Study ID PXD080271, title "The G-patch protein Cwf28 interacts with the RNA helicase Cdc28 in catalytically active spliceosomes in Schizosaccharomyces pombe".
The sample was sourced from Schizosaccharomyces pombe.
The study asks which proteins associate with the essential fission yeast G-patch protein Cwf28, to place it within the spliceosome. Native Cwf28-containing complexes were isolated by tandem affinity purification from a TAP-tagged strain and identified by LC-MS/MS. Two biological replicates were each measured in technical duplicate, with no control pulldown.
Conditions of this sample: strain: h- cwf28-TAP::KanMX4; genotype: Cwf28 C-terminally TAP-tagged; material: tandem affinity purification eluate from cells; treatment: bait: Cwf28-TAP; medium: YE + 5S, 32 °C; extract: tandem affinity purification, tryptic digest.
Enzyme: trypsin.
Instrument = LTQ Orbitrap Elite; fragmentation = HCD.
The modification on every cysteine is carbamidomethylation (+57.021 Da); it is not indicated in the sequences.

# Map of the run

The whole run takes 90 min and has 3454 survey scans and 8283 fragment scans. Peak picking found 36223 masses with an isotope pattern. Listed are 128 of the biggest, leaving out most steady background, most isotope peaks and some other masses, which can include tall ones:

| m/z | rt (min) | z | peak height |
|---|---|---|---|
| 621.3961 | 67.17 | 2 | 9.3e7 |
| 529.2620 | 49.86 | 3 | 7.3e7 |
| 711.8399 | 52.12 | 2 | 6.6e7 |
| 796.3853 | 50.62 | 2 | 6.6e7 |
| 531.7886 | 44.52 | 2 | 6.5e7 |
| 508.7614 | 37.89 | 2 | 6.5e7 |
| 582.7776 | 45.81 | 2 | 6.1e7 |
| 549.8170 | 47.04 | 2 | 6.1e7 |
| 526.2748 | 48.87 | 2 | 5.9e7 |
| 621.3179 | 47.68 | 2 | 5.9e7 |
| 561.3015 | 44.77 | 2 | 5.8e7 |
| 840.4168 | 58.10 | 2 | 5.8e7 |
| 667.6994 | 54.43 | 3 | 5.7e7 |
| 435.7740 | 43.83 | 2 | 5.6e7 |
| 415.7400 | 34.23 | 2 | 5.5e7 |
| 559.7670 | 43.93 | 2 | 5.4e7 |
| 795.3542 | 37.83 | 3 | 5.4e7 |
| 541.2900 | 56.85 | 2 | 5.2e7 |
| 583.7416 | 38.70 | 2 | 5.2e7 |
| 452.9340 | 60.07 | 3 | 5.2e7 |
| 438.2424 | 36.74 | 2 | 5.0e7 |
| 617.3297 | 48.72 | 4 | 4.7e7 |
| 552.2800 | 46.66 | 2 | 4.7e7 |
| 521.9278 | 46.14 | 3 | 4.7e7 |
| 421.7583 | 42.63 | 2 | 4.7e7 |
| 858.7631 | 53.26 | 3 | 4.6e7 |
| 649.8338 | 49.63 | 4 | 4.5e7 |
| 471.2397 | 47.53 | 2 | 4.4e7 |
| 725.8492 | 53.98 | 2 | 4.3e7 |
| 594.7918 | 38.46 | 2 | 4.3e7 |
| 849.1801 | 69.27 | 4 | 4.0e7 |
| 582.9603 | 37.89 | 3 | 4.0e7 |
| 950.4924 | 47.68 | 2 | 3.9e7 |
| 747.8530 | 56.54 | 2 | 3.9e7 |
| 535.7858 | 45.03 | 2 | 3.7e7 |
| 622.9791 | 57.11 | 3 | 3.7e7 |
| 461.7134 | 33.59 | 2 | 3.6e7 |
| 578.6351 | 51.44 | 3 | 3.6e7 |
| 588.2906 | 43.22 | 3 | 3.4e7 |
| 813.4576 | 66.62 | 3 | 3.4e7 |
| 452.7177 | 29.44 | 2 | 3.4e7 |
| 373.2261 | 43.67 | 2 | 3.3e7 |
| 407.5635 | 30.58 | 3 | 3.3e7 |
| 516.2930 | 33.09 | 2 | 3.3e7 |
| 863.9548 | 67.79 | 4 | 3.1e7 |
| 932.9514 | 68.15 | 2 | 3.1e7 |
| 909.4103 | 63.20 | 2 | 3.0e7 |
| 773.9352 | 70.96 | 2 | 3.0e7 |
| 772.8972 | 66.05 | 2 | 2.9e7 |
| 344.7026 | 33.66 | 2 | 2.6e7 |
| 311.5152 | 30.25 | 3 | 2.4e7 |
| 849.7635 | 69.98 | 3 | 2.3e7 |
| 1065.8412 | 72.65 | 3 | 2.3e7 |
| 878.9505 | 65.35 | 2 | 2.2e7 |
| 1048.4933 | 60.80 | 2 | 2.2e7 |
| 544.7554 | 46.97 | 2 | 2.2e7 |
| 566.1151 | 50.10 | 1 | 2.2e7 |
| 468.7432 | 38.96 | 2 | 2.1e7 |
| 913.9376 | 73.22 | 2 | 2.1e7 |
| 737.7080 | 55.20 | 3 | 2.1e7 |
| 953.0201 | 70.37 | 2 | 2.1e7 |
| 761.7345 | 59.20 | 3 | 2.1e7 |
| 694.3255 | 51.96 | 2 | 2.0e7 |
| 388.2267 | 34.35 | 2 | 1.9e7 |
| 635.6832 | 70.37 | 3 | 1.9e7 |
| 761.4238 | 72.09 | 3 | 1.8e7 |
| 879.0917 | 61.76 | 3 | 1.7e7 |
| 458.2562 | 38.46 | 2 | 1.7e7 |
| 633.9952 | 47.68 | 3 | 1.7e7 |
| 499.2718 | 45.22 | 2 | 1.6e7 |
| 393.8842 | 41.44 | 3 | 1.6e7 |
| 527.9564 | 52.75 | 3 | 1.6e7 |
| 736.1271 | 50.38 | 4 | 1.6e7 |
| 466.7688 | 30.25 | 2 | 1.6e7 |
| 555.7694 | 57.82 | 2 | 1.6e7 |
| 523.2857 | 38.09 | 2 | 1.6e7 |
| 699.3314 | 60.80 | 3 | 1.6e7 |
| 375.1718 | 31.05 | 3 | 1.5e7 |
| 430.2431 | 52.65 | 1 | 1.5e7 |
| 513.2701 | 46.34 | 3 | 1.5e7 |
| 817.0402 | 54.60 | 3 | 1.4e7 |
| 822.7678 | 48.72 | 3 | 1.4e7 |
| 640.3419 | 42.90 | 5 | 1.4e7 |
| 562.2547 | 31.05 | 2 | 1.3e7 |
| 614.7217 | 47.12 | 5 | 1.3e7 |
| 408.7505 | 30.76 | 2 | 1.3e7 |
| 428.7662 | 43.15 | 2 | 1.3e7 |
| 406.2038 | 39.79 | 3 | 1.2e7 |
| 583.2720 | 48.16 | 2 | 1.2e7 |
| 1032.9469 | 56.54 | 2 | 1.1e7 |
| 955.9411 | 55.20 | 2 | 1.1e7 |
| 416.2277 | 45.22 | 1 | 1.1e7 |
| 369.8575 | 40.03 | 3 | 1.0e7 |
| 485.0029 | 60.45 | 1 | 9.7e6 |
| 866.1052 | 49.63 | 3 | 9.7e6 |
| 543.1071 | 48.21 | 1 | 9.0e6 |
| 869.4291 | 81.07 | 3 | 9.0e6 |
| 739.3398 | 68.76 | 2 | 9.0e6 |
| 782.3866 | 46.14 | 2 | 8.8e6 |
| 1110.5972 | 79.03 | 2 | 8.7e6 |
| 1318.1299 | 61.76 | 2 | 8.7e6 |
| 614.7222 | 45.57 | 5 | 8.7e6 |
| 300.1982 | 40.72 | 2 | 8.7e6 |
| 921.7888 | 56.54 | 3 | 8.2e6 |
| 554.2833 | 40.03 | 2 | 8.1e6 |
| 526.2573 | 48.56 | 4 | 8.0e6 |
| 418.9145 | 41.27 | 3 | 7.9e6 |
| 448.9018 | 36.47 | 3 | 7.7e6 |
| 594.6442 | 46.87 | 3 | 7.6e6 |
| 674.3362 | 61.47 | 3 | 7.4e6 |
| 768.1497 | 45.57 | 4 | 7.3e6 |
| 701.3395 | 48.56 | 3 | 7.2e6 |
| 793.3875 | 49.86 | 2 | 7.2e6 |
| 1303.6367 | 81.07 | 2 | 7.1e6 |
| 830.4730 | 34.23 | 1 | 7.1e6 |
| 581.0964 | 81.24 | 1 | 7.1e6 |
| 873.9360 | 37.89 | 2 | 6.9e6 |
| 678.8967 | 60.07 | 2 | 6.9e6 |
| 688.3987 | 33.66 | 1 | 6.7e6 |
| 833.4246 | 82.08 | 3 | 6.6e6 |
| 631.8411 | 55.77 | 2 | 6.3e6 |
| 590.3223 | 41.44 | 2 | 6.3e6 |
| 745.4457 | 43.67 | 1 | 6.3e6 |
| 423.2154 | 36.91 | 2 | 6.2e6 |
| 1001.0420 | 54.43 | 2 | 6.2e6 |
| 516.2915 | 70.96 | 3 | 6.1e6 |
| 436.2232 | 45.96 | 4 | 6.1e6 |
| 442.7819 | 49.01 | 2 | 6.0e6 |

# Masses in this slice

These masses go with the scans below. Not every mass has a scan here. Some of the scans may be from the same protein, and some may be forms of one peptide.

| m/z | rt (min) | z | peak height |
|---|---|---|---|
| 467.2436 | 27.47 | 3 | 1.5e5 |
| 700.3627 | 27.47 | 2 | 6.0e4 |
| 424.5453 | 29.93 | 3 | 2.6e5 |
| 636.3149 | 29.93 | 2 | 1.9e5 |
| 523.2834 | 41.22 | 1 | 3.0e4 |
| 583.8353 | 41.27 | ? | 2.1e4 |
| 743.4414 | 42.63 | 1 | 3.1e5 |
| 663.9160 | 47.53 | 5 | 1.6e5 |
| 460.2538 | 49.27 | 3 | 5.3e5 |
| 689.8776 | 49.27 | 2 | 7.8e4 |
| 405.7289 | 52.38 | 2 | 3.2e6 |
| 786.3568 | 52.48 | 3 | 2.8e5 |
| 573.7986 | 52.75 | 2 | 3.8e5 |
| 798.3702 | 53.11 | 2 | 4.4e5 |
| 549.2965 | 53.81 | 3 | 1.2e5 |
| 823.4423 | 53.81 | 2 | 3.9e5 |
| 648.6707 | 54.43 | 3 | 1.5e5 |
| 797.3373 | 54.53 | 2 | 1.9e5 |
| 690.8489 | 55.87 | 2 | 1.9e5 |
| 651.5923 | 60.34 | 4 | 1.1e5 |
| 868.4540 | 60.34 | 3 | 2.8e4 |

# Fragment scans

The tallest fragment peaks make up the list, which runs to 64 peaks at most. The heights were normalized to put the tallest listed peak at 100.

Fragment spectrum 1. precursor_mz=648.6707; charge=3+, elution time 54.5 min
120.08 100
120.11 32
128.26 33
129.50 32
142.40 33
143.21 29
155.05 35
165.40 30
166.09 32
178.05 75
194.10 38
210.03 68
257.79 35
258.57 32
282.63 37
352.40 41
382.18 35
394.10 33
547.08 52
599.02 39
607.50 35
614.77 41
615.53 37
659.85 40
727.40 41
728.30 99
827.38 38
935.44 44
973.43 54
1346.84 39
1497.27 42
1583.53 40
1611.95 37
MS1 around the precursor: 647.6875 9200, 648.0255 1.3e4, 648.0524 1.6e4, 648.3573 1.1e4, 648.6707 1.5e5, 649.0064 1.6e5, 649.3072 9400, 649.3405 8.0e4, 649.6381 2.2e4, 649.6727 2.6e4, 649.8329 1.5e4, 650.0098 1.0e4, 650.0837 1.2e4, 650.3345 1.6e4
Candidate: unidentified

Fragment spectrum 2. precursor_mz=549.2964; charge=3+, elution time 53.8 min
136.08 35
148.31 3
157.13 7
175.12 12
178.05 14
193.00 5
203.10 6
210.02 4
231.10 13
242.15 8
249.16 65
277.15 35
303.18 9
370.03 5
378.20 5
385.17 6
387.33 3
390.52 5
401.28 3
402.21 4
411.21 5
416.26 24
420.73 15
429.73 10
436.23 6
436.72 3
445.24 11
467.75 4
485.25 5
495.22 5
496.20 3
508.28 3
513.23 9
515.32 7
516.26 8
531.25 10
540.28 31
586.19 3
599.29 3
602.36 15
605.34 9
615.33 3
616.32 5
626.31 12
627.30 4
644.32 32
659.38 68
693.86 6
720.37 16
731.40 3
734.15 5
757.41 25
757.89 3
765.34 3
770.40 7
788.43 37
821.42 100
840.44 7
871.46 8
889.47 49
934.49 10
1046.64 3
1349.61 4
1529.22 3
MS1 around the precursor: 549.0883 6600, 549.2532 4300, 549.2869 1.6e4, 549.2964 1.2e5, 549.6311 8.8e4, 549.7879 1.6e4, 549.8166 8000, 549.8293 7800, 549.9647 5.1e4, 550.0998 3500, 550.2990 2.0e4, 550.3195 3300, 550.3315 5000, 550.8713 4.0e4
Candidate: IQDSSLITEGSVLQR (firm)
Peak labels:
175.12: y1
203.10: internal TE-CO
231.10: internal TE
242.15: b2
303.18: y2
416.26: y3
436.23: y8-H2O²⁺
436.72: y8-NH3²⁺
445.24: y8²⁺
513.23: b5-H2O
515.32: y4
531.25: b5
602.36: y5
626.31: b6-H2O
627.30: b6-NH3
644.32: b6
659.38: y6
693.86: y13-H2O²⁺
757.41: b7
757.89: y14-H2O²⁺
770.40: y7-H2O
788.43: y7
840.44: b8-H2O
871.46: y8-H2O
889.47: y8

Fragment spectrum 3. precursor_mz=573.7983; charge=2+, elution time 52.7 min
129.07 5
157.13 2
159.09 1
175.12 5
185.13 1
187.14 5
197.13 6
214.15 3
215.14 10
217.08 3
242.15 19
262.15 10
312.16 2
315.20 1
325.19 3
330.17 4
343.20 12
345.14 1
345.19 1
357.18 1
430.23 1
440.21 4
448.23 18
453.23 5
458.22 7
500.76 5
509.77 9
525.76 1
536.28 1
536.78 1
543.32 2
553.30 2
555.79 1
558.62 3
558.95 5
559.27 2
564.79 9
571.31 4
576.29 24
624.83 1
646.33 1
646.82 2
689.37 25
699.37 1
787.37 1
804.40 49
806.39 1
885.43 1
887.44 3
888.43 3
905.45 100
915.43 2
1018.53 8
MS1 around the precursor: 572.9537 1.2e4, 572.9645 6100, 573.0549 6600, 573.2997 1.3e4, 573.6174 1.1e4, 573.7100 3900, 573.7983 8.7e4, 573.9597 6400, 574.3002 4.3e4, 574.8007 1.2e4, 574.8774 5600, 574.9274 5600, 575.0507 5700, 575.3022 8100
Candidate: GAITDLQWSR (firm)
Peak labels:
129.07: b2
157.13: internal AI-CO
159.09: W immonium
175.12: y1
185.13: internal AI
187.14: internal IT-CO
197.13: internal IT-H2O
214.15: a3
215.14: internal IT
217.08: internal TD
242.15: b3
262.15: y2
312.16: internal ITD-H2O
315.20: a4
325.19: b4-H2O
330.17: internal ITD
343.20: b4
345.19: y5²⁺
357.18: internal DLQ
430.23: a5
440.21: b5-H2O
448.23: y3
453.23: y7²⁺
458.22: b5
500.76: y8-H2O²⁺
509.77: y8²⁺
536.28: y9-H2O²⁺
536.78: y9-H2O²⁺ M+1
553.30: b6-H2O
559.27: y4-NH3
564.79: precursor-H2O²⁺
571.31: b6
576.29: y4
689.37: y5
699.37: b7
787.37: y6-NH3
804.40: y6
887.44: y7-H2O
905.45: y7
1018.53: y8

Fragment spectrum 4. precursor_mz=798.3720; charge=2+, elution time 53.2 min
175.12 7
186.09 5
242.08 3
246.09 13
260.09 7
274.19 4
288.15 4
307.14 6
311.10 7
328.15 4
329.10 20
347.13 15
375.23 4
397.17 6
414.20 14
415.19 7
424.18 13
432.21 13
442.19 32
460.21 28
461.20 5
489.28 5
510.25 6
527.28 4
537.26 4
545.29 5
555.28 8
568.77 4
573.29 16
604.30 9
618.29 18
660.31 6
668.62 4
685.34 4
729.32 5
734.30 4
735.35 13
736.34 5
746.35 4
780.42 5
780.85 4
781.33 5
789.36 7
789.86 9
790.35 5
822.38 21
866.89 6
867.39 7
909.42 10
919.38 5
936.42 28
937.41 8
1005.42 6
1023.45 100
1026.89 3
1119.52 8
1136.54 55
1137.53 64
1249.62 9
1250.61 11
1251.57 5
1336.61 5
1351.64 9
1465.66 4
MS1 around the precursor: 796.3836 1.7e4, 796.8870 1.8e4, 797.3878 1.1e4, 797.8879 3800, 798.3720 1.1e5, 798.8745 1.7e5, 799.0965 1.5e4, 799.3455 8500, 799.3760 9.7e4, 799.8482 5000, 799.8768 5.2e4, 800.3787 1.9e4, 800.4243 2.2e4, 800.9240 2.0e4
Candidate: DGSSLLSNSMDNTVR (firm)
Peak labels:
175.12: y1
242.08: b3-H2O
260.09: b3
274.19: y2
288.15: internal SSL
329.10: b4-H2O
375.23: y3
432.21: a5
442.19: b5-H2O
460.21: b5
489.28: y4
555.28: b6-H2O
568.77: y10²⁺
573.29: b6
604.30: y5
660.31: b7
735.35: y6
789.36: precursor-H2O²⁺
789.86: precursor-NH3²⁺
822.38: y7
919.38: y8-NH3
936.42: y8
1023.45: y9
1119.52: y10-NH3
1136.54: y10
1249.62: y11

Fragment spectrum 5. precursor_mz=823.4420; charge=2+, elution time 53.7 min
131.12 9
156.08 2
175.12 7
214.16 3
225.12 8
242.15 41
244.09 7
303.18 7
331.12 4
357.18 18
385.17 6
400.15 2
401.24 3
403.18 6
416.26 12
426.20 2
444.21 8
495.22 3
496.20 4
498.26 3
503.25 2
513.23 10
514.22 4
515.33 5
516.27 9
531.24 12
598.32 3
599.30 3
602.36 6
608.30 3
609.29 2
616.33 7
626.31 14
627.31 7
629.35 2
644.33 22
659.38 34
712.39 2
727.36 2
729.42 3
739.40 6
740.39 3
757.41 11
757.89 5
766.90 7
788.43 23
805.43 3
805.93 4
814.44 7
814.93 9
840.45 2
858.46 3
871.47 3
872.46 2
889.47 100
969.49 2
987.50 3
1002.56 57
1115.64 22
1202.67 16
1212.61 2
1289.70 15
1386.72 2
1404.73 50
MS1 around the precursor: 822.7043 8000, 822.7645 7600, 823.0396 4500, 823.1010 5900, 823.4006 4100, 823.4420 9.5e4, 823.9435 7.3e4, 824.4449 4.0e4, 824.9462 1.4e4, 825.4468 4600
The same neutral mass as scan 2, at another charge and at about the same time. Recurring here: that scan's y1, y2, y3, y4, y5, y6, y7 and y8.
Candidate: IQDSSLITEGSVLQR (firm)
Peak labels:
175.12: y1
214.16: a2
225.12: b2-NH3
242.15: b2
244.09: internal QD
303.18: y2
331.12: internal QDS
357.18: b3
401.24: internal SSLI
403.18: internal DSSL
416.26: y3
426.20: b4-H2O
444.21: b4
503.25: a5
513.23: b5-H2O
515.33: y4
531.24: b5
602.36: y5
616.33: a6
626.31: b6-H2O
644.33: b6
659.38: y6
729.42: a7
739.40: b7-H2O
757.41: b7
757.89: y14-H2O²⁺
766.90: y14²⁺
788.43: y7
814.44: precursor-H2O²⁺
814.93: precursor-NH3²⁺
840.45: b8-H2O
858.46: b8
871.47: y8-H2O
889.47: y8
969.49: b9-H2O
987.50: b9
1002.56: y9
1115.64: y10
1202.67: y11
1212.61: b12-H2O
1289.70: y12
1386.72: y13-H2O
1404.73: y13

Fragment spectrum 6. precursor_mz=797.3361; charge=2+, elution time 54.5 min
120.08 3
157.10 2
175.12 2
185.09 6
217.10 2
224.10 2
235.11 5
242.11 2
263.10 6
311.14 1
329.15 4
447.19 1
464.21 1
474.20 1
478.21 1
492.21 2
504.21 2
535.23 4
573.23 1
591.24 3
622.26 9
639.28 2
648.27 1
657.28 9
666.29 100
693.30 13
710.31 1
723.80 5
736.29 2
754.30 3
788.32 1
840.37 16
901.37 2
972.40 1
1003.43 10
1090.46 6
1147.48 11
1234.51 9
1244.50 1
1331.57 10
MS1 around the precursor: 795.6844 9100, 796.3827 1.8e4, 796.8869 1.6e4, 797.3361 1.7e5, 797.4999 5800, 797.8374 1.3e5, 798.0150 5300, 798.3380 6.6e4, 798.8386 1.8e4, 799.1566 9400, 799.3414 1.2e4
Candidate: FDPSGSYFASGGMDR (firm)
Peak labels:
120.08: F immonium
157.10: internal PS-CO
175.12: y1
185.09: internal PS
224.10: internal PSG-H2O
235.11: a2
242.11: internal PSG
263.10: b2
329.15: internal PSGS
447.19: b4
478.21: y4
492.21: internal PSGSY
504.21: b5
535.23: y5
573.23: b6-H2O
591.24: b6
622.26: y6
639.28: internal PSGSYF
657.28: y13-H2O²⁺
666.29: y13²⁺
693.30: y7
723.80: y14²⁺
736.29: b7-H2O
754.30: b7
788.32: precursor-H2O²⁺
840.37: y8
901.37: b8
972.40: b9
1003.43: y9
1090.46: y10
1147.48: y11
1234.51: y12
1331.57: y13

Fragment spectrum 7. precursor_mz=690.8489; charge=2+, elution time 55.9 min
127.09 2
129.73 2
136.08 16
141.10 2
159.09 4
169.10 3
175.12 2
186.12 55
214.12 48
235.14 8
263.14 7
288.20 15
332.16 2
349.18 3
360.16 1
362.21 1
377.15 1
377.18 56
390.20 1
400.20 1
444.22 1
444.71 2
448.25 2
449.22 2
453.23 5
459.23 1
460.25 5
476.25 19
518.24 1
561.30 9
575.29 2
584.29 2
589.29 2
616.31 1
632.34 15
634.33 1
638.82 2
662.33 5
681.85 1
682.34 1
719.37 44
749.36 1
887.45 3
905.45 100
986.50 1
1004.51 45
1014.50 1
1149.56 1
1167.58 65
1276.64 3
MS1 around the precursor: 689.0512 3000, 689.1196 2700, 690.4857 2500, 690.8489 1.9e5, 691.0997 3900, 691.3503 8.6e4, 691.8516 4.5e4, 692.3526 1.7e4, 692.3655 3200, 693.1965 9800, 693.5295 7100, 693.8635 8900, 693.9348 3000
Candidate: NVYVWSATGDLR (firm)
Peak labels:
136.08: Y immonium
159.09: W immonium
175.12: y1
186.12: a2
214.12: b2
235.14: internal VY-CO
263.14: internal VY
288.20: y2
349.18: a3
360.16: b3-NH3
362.21: internal VYV
377.18: b3
444.22: y8-H2O²⁺
444.71: y8-NH3²⁺
448.25: a4
449.22: internal YVW
453.23: y8²⁺
459.23: b4-NH3
460.25: y4
476.25: b4
561.30: y5
575.29: y10-H2O²⁺
584.29: y10²⁺
632.34: y6
634.33: a5
662.33: b5
681.85: precursor-H2O²⁺
682.34: precursor-NH3²⁺
719.37: y7
749.36: b6
905.45: y8
986.50: y9-H2O
1004.51: y9
1149.56: y10-H2O
1167.58: y10

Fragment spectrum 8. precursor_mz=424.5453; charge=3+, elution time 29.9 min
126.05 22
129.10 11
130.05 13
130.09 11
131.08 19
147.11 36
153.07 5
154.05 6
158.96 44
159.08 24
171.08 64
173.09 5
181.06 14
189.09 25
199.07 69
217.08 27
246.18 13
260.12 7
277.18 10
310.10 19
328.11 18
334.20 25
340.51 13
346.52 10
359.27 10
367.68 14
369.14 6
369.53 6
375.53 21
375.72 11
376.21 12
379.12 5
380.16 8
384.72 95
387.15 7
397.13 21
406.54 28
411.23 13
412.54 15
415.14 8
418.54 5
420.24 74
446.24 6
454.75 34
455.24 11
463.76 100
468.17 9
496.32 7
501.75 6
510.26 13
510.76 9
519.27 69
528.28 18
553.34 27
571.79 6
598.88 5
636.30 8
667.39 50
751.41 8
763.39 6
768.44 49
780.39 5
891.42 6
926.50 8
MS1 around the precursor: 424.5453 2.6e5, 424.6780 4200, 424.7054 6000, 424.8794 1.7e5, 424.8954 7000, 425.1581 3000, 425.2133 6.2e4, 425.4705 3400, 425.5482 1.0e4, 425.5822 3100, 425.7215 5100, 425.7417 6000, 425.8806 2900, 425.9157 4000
Candidate: ESESATNGHLVK (firm)
Peak labels:
129.10: y1-H2O
130.09: y1-NH3
131.08: internal SA-CO
147.11: y1
159.08: internal SA
173.09: internal AT
189.09: a2
199.07: b2-H2O
217.08: b2
246.18: y2
260.12: internal SAT
277.18: y5²⁺
328.11: b3-H2O
334.20: y6²⁺
359.27: y3
375.72: y7-H2O²⁺
376.21: y7-NH3²⁺
384.72: y7²⁺
411.23: y8-H2O²⁺
415.14: b4-H2O
418.54: precursor-H2O³⁺
420.24: y8²⁺
454.75: y9-H2O²⁺
455.24: y9-NH3²⁺
463.76: y9²⁺
496.32: y4
519.27: y10-H2O²⁺
528.28: y10²⁺
553.34: y5
571.79: y11²⁺
667.39: y6
751.41: y7-NH3
768.44: y7
926.50: y9

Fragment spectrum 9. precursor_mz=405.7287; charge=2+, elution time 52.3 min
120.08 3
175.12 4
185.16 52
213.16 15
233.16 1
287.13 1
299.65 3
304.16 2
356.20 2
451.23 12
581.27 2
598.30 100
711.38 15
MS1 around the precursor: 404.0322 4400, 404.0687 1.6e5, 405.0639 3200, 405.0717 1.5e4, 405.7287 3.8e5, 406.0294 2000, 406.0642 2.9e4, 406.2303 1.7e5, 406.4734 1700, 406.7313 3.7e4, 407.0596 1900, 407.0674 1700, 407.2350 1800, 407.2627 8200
Candidate: VLQEGHK (tentative)
Peak labels:
185.16: a2
213.16: b2
299.65: y5²⁺
356.20: y6²⁺
581.27: y5-NH3
598.30: y5
711.38: y6

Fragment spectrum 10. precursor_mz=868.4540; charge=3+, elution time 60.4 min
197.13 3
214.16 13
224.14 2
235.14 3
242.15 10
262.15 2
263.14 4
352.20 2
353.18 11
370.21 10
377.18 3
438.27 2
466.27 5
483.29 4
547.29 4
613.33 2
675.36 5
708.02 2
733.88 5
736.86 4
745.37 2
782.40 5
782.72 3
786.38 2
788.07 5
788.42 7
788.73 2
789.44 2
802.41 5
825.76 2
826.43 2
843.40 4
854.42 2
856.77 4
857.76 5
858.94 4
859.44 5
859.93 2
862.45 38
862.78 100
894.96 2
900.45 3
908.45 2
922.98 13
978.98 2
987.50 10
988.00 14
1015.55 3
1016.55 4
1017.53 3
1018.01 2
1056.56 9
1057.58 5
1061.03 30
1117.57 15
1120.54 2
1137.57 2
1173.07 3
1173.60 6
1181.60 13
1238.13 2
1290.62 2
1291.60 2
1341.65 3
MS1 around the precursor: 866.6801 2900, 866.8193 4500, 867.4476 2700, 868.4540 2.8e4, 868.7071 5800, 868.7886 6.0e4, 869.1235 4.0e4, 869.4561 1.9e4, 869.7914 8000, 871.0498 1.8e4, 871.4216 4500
Candidate: QLQIFEGAIHGQEHNLLGVAWSR (firm)
Peak labels:
214.16: a2
224.14: b2-H2O
242.15: b2
262.15: y2
352.20: b3-H2O
353.18: b3-NH3
370.21: b3
466.27: b4-NH3
483.29: b4
613.33: b5-NH3
675.36: y6
733.88: y13²⁺
786.38: b14-NH3²⁺
788.07: y21³⁺
802.41: y14²⁺
825.76: y22³⁺
843.40: b15-NH3²⁺
858.94: y15²⁺
859.44: y15²⁺ M+1
862.45: precursor-H2O³⁺
862.78: precursor-NH3³⁺
908.45: b16²⁺
922.98: y17²⁺
978.98: y18-NH3²⁺
987.50: y18²⁺
988.00: y18²⁺ M+1
1015.55: y9
1061.03: y19²⁺
1117.57: y20²⁺
1181.60: y21²⁺
1238.13: y22²⁺

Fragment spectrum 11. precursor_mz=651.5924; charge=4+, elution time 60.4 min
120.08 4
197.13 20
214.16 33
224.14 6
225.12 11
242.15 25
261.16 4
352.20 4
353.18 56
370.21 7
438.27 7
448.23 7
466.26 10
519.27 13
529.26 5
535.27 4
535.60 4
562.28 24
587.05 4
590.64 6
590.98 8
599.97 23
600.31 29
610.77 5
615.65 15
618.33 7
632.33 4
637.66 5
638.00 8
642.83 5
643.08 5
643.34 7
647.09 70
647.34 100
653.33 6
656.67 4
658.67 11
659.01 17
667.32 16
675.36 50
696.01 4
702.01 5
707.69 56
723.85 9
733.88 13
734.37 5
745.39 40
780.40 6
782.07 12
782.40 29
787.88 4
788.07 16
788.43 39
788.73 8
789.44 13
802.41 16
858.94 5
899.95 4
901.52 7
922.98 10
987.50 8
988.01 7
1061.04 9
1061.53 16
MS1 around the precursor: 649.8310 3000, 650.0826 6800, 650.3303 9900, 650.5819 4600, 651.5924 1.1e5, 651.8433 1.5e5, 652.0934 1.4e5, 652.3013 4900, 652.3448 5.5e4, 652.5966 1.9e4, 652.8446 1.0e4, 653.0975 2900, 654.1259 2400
The same neutral mass as scan 10, at another charge and at about the same time. The peaks in common include that scan's y6, y13²⁺, y14²⁺, y15²⁺, y17²⁺, y18²⁺, y19²⁺ and y21³⁺.
Candidate: QLQIFEGAIHGQEHNLLGVAWSR (firm)
Peak labels:
120.08: F immonium
214.16: a2
224.14: b2-H2O
225.12: b2-NH3
242.15: b2
261.16: internal IF
352.20: b3-H2O
353.18: b3-NH3
370.21: b3
448.23: y3
466.26: b4-NH3
519.27: y4
535.27: y14³⁺
535.60: y14³⁺ M+1
615.65: y17³⁺
618.33: y5
632.33: y11-H2O²⁺
647.09: precursor-H2O⁴⁺
647.34: precursor-NH3⁴⁺
653.33: b12-NH3²⁺
658.67: y18³⁺
659.01: y18³⁺ M+1
675.36: y6
707.69: y19³⁺
733.88: y13²⁺
745.39: y20³⁺
788.07: y21³⁺
788.43: y7
802.41: y14²⁺
858.94: y15²⁺
899.95: b16-NH3²⁺
901.52: y8
922.98: y17²⁺
987.50: y18²⁺
1061.04: y19²⁺

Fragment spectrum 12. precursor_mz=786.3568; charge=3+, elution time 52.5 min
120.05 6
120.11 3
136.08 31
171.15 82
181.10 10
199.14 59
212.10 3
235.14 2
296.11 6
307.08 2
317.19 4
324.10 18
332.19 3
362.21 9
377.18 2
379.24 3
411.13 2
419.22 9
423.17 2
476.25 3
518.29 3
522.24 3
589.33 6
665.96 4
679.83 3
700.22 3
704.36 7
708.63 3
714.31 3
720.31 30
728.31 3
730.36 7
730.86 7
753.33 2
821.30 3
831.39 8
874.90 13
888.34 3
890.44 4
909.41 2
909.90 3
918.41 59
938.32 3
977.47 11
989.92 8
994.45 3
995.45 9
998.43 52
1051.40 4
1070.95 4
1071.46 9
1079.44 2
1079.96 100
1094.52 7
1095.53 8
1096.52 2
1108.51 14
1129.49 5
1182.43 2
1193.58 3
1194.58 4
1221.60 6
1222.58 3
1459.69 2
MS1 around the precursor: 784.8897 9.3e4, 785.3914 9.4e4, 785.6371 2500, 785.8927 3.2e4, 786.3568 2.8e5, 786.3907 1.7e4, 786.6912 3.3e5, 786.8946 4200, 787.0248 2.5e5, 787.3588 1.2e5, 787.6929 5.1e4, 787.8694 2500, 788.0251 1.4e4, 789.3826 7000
Candidate: VVYCSSSDTHLMSWDAVSGQK (firm)
Peak labels:
136.08: Y immonium
171.15: a2
199.14: b2
296.11: internal YC-CO
324.10: internal YC
332.19: y3
362.21: b3
411.13: internal YCS
419.22: y4
423.17: internal VYC
518.29: y5
522.24: b4
589.33: y6
665.96: y18³⁺
679.83: y12²⁺
704.36: y7
720.31: y19³⁺
730.36: y13²⁺
730.86: y13²⁺ M+1
753.33: y20³⁺
831.39: y15²⁺
874.90: y16²⁺
890.44: y8
909.41: y17-H2O²⁺
909.90: y17-NH3²⁺
918.41: y17²⁺
977.47: y9
989.92: y18-NH3²⁺
998.43: y18²⁺
1070.95: y19-H2O²⁺
1071.46: y19-NH3²⁺
1079.96: y19²⁺
1108.51: y10
1129.49: y20²⁺
1221.60: y11
1459.69: y13

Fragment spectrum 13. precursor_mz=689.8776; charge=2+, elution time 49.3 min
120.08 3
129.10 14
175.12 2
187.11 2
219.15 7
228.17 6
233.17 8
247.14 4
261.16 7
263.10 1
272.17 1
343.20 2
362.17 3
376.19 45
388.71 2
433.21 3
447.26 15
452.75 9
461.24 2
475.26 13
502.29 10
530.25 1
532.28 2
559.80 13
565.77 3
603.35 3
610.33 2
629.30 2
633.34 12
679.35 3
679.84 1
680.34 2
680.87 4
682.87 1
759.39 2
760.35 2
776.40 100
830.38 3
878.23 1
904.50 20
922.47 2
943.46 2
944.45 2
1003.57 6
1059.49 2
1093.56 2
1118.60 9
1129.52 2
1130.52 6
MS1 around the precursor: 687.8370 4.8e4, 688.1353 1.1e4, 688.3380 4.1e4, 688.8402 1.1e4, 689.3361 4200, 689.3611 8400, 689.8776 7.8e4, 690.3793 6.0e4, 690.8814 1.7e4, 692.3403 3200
Candidate: IFDVKPFASAQR (firm)
Peak labels:
120.08: F immonium
175.12: y1
228.17: internal VK
233.17: a2
261.16: b2
263.10: internal FD
343.20: internal DVK
362.17: internal FDV
376.19: b3
388.71: y7²⁺
447.26: a4
452.75: y8²⁺
461.24: y4
475.26: b4
502.29: y9²⁺
532.28: y5
559.80: y10²⁺
603.35: b5
633.34: y11²⁺
679.35: y6
680.87: precursor-H2O²⁺
776.40: y7
904.50: y8
1003.57: y9
1118.60: y10

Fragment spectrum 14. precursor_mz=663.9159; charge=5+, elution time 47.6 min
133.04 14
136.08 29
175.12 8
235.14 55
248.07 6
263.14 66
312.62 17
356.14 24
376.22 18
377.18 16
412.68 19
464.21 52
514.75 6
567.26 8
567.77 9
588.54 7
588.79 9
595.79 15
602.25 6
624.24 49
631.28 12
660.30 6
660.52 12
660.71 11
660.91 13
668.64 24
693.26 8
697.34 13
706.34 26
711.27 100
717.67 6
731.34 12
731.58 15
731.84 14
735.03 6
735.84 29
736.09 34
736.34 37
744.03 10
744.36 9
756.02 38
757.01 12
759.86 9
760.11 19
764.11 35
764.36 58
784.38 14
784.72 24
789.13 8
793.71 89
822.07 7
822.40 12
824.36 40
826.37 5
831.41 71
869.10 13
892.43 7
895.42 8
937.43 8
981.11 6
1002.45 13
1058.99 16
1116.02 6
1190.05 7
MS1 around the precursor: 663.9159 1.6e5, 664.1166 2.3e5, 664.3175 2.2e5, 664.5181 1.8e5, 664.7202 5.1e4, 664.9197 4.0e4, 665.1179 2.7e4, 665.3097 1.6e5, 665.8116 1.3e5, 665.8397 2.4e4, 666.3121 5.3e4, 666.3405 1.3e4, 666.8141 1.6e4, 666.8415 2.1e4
Candidate: YVLPGHEGSVNHVDFHPHQDIILSCSSDR (good)
Peak labels:
133.04: C(cam) immonium
136.08: Y immonium
175.12: y1
235.14: a2
248.07: internal SC
263.14: b2
312.62: y5²⁺
356.14: y6²⁺
376.22: b3
377.18: y3
412.68: y7²⁺
464.21: y4
624.24: y5
693.26: y6-H2O
711.27: y6
717.67: b19³⁺
756.02: b20³⁺
764.36: y13²⁺
793.71: b21³⁺
824.36: y7
831.41: b22³⁺
869.10: b23³⁺
937.43: y8
1190.05: b21²⁺

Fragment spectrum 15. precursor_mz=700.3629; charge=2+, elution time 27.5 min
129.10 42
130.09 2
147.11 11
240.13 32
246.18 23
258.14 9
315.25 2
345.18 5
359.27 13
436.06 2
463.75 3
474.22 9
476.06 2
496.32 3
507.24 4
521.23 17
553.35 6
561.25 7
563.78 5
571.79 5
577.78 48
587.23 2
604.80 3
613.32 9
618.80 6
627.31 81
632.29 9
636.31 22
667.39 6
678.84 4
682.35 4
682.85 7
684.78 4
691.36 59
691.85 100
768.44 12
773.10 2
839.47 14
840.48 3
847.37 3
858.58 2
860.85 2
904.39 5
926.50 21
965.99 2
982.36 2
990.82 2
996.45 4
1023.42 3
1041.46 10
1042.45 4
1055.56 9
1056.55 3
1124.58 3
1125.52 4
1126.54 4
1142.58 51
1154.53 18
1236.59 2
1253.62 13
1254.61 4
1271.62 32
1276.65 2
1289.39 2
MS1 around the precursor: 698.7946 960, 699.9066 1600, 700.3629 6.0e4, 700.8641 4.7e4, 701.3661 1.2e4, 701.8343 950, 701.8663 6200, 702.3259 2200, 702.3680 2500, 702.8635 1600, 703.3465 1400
Compared with scan 8, the neutral mass is about 128.10 Da heavier. Recurring here: that scan's y3, y4, y5, y6, y7, y9, y9²⁺ and y11²⁺. Shifted by that mass: that scan's b2 to 345.18 (b3 here).
Candidate: KESESATNGHLVK (firm)
Peak labels:
129.10: y1-H2O
130.09: y1-NH3
147.11: y1
240.13: b2-H2O
246.18: y2
258.14: b2
345.18: b3
359.27: y3
463.75: y9²⁺
474.22: b4
496.32: y4
521.23: b10²⁺
553.35: y5
561.25: b5
571.79: y11²⁺
577.78: b11²⁺
618.80: b12-NH3²⁺
627.31: b12²⁺
632.29: b6
636.31: y12²⁺
667.39: y6
691.36: precursor-H2O²⁺
691.85: precursor-NH3²⁺
768.44: y7
839.47: y8
847.37: b8
926.50: y9
1041.46: b10
1055.56: y10
1126.54: a11
1142.58: y11
1154.53: b11
1236.59: b12-NH3
1253.62: b12
1254.61: y12-NH3
1271.62: y12

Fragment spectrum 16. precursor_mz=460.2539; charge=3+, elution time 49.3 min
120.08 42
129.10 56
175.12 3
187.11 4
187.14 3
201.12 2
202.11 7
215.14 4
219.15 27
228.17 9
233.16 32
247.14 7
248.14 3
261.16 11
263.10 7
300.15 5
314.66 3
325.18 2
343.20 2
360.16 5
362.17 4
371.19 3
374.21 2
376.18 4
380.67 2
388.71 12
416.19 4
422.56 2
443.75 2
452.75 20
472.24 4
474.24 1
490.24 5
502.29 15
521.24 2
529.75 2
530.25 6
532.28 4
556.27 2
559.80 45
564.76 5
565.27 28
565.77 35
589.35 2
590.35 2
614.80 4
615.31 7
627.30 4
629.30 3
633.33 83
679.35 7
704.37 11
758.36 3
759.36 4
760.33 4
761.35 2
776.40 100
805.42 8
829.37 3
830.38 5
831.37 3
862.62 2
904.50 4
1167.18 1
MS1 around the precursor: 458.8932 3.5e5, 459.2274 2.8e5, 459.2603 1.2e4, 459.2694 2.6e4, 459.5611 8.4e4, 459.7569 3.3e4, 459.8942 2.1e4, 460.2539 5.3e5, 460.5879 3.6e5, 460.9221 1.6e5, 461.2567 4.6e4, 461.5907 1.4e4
The same neutral mass as scan 13, in a different charge state and at about the same time. The peaks in common include that scan's y6, y7, y7²⁺, y8, y8²⁺, y9²⁺, y10²⁺ and y11²⁺.
Candidate: IFDVKPFASAQR (firm)
Peak labels:
120.08: F immonium
175.12: y1
228.17: internal VK
233.16: a2
261.16: b2
263.10: internal FD
343.20: internal DVK
362.17: internal FDV
374.21: y3
376.18: b3
388.71: y7²⁺
422.56: y11³⁺
443.75: y8-H2O²⁺
452.75: y8²⁺
502.29: y9²⁺
559.80: y10²⁺
633.33: y11²⁺
679.35: y6
776.40: y7
904.50: y8

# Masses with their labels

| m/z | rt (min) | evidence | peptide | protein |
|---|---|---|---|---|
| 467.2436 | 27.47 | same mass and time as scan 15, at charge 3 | KESESATNGHLVK | cwf17 |
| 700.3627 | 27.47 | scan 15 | KESESATNGHLVK | cwf17 |
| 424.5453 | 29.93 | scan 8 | ESESATNGHLVK | cwf17 |
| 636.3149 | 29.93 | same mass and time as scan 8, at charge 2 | ESESATNGHLVK | cwf17 |
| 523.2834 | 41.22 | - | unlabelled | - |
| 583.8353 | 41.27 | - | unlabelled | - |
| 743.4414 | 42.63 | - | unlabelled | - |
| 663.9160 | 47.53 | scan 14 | YVLPGHEGSVNHVDFHPHQDIILSCSSDR | cwf17 |
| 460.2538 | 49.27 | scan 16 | IFDVKPFASAQR | cwf17 |
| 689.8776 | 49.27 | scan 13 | IFDVKPFASAQR | cwf17 |
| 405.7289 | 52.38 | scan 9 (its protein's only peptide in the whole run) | VLQEGHK (only a guess) | end4, if the peptide is right (rests on one peptide) |
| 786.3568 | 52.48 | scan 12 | VVYCSSSDTHLMSWDAVSGQK | cwf17 |
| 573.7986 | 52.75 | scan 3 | GAITDLQWSR | cwf17 |
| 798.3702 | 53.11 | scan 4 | DGSSLLSNSMDNTVR | cwf17 |
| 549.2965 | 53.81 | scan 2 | IQDSSLITEGSVLQR | cwf17 |
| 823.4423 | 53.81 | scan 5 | IQDSSLITEGSVLQR | cwf17 |
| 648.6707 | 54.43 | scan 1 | unlabelled | - |
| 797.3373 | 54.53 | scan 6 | FDPSGSYFASGGMDR | cwf17 |
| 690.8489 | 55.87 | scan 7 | NVYVWSATGDLR | cwf17 |
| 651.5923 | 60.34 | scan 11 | QLQIFEGAIHGQEHNLLGVAWSR | cwf17 |
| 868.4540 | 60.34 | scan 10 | QLQIFEGAIHGQEHNLLGVAWSR | cwf17 |

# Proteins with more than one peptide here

- Scans 2, 3, 4, 5, 6, 7, 8, 10, 11, 12, 13, 14, 15 and 16: 11 peptides of Pre-mRNA-splicing factor cwf17 (cwf17, O94620). These scans cover residues 5-17, 21-35, 58-72, 94-103, 107-127, 230-279 and 292-332 of its 340 residues.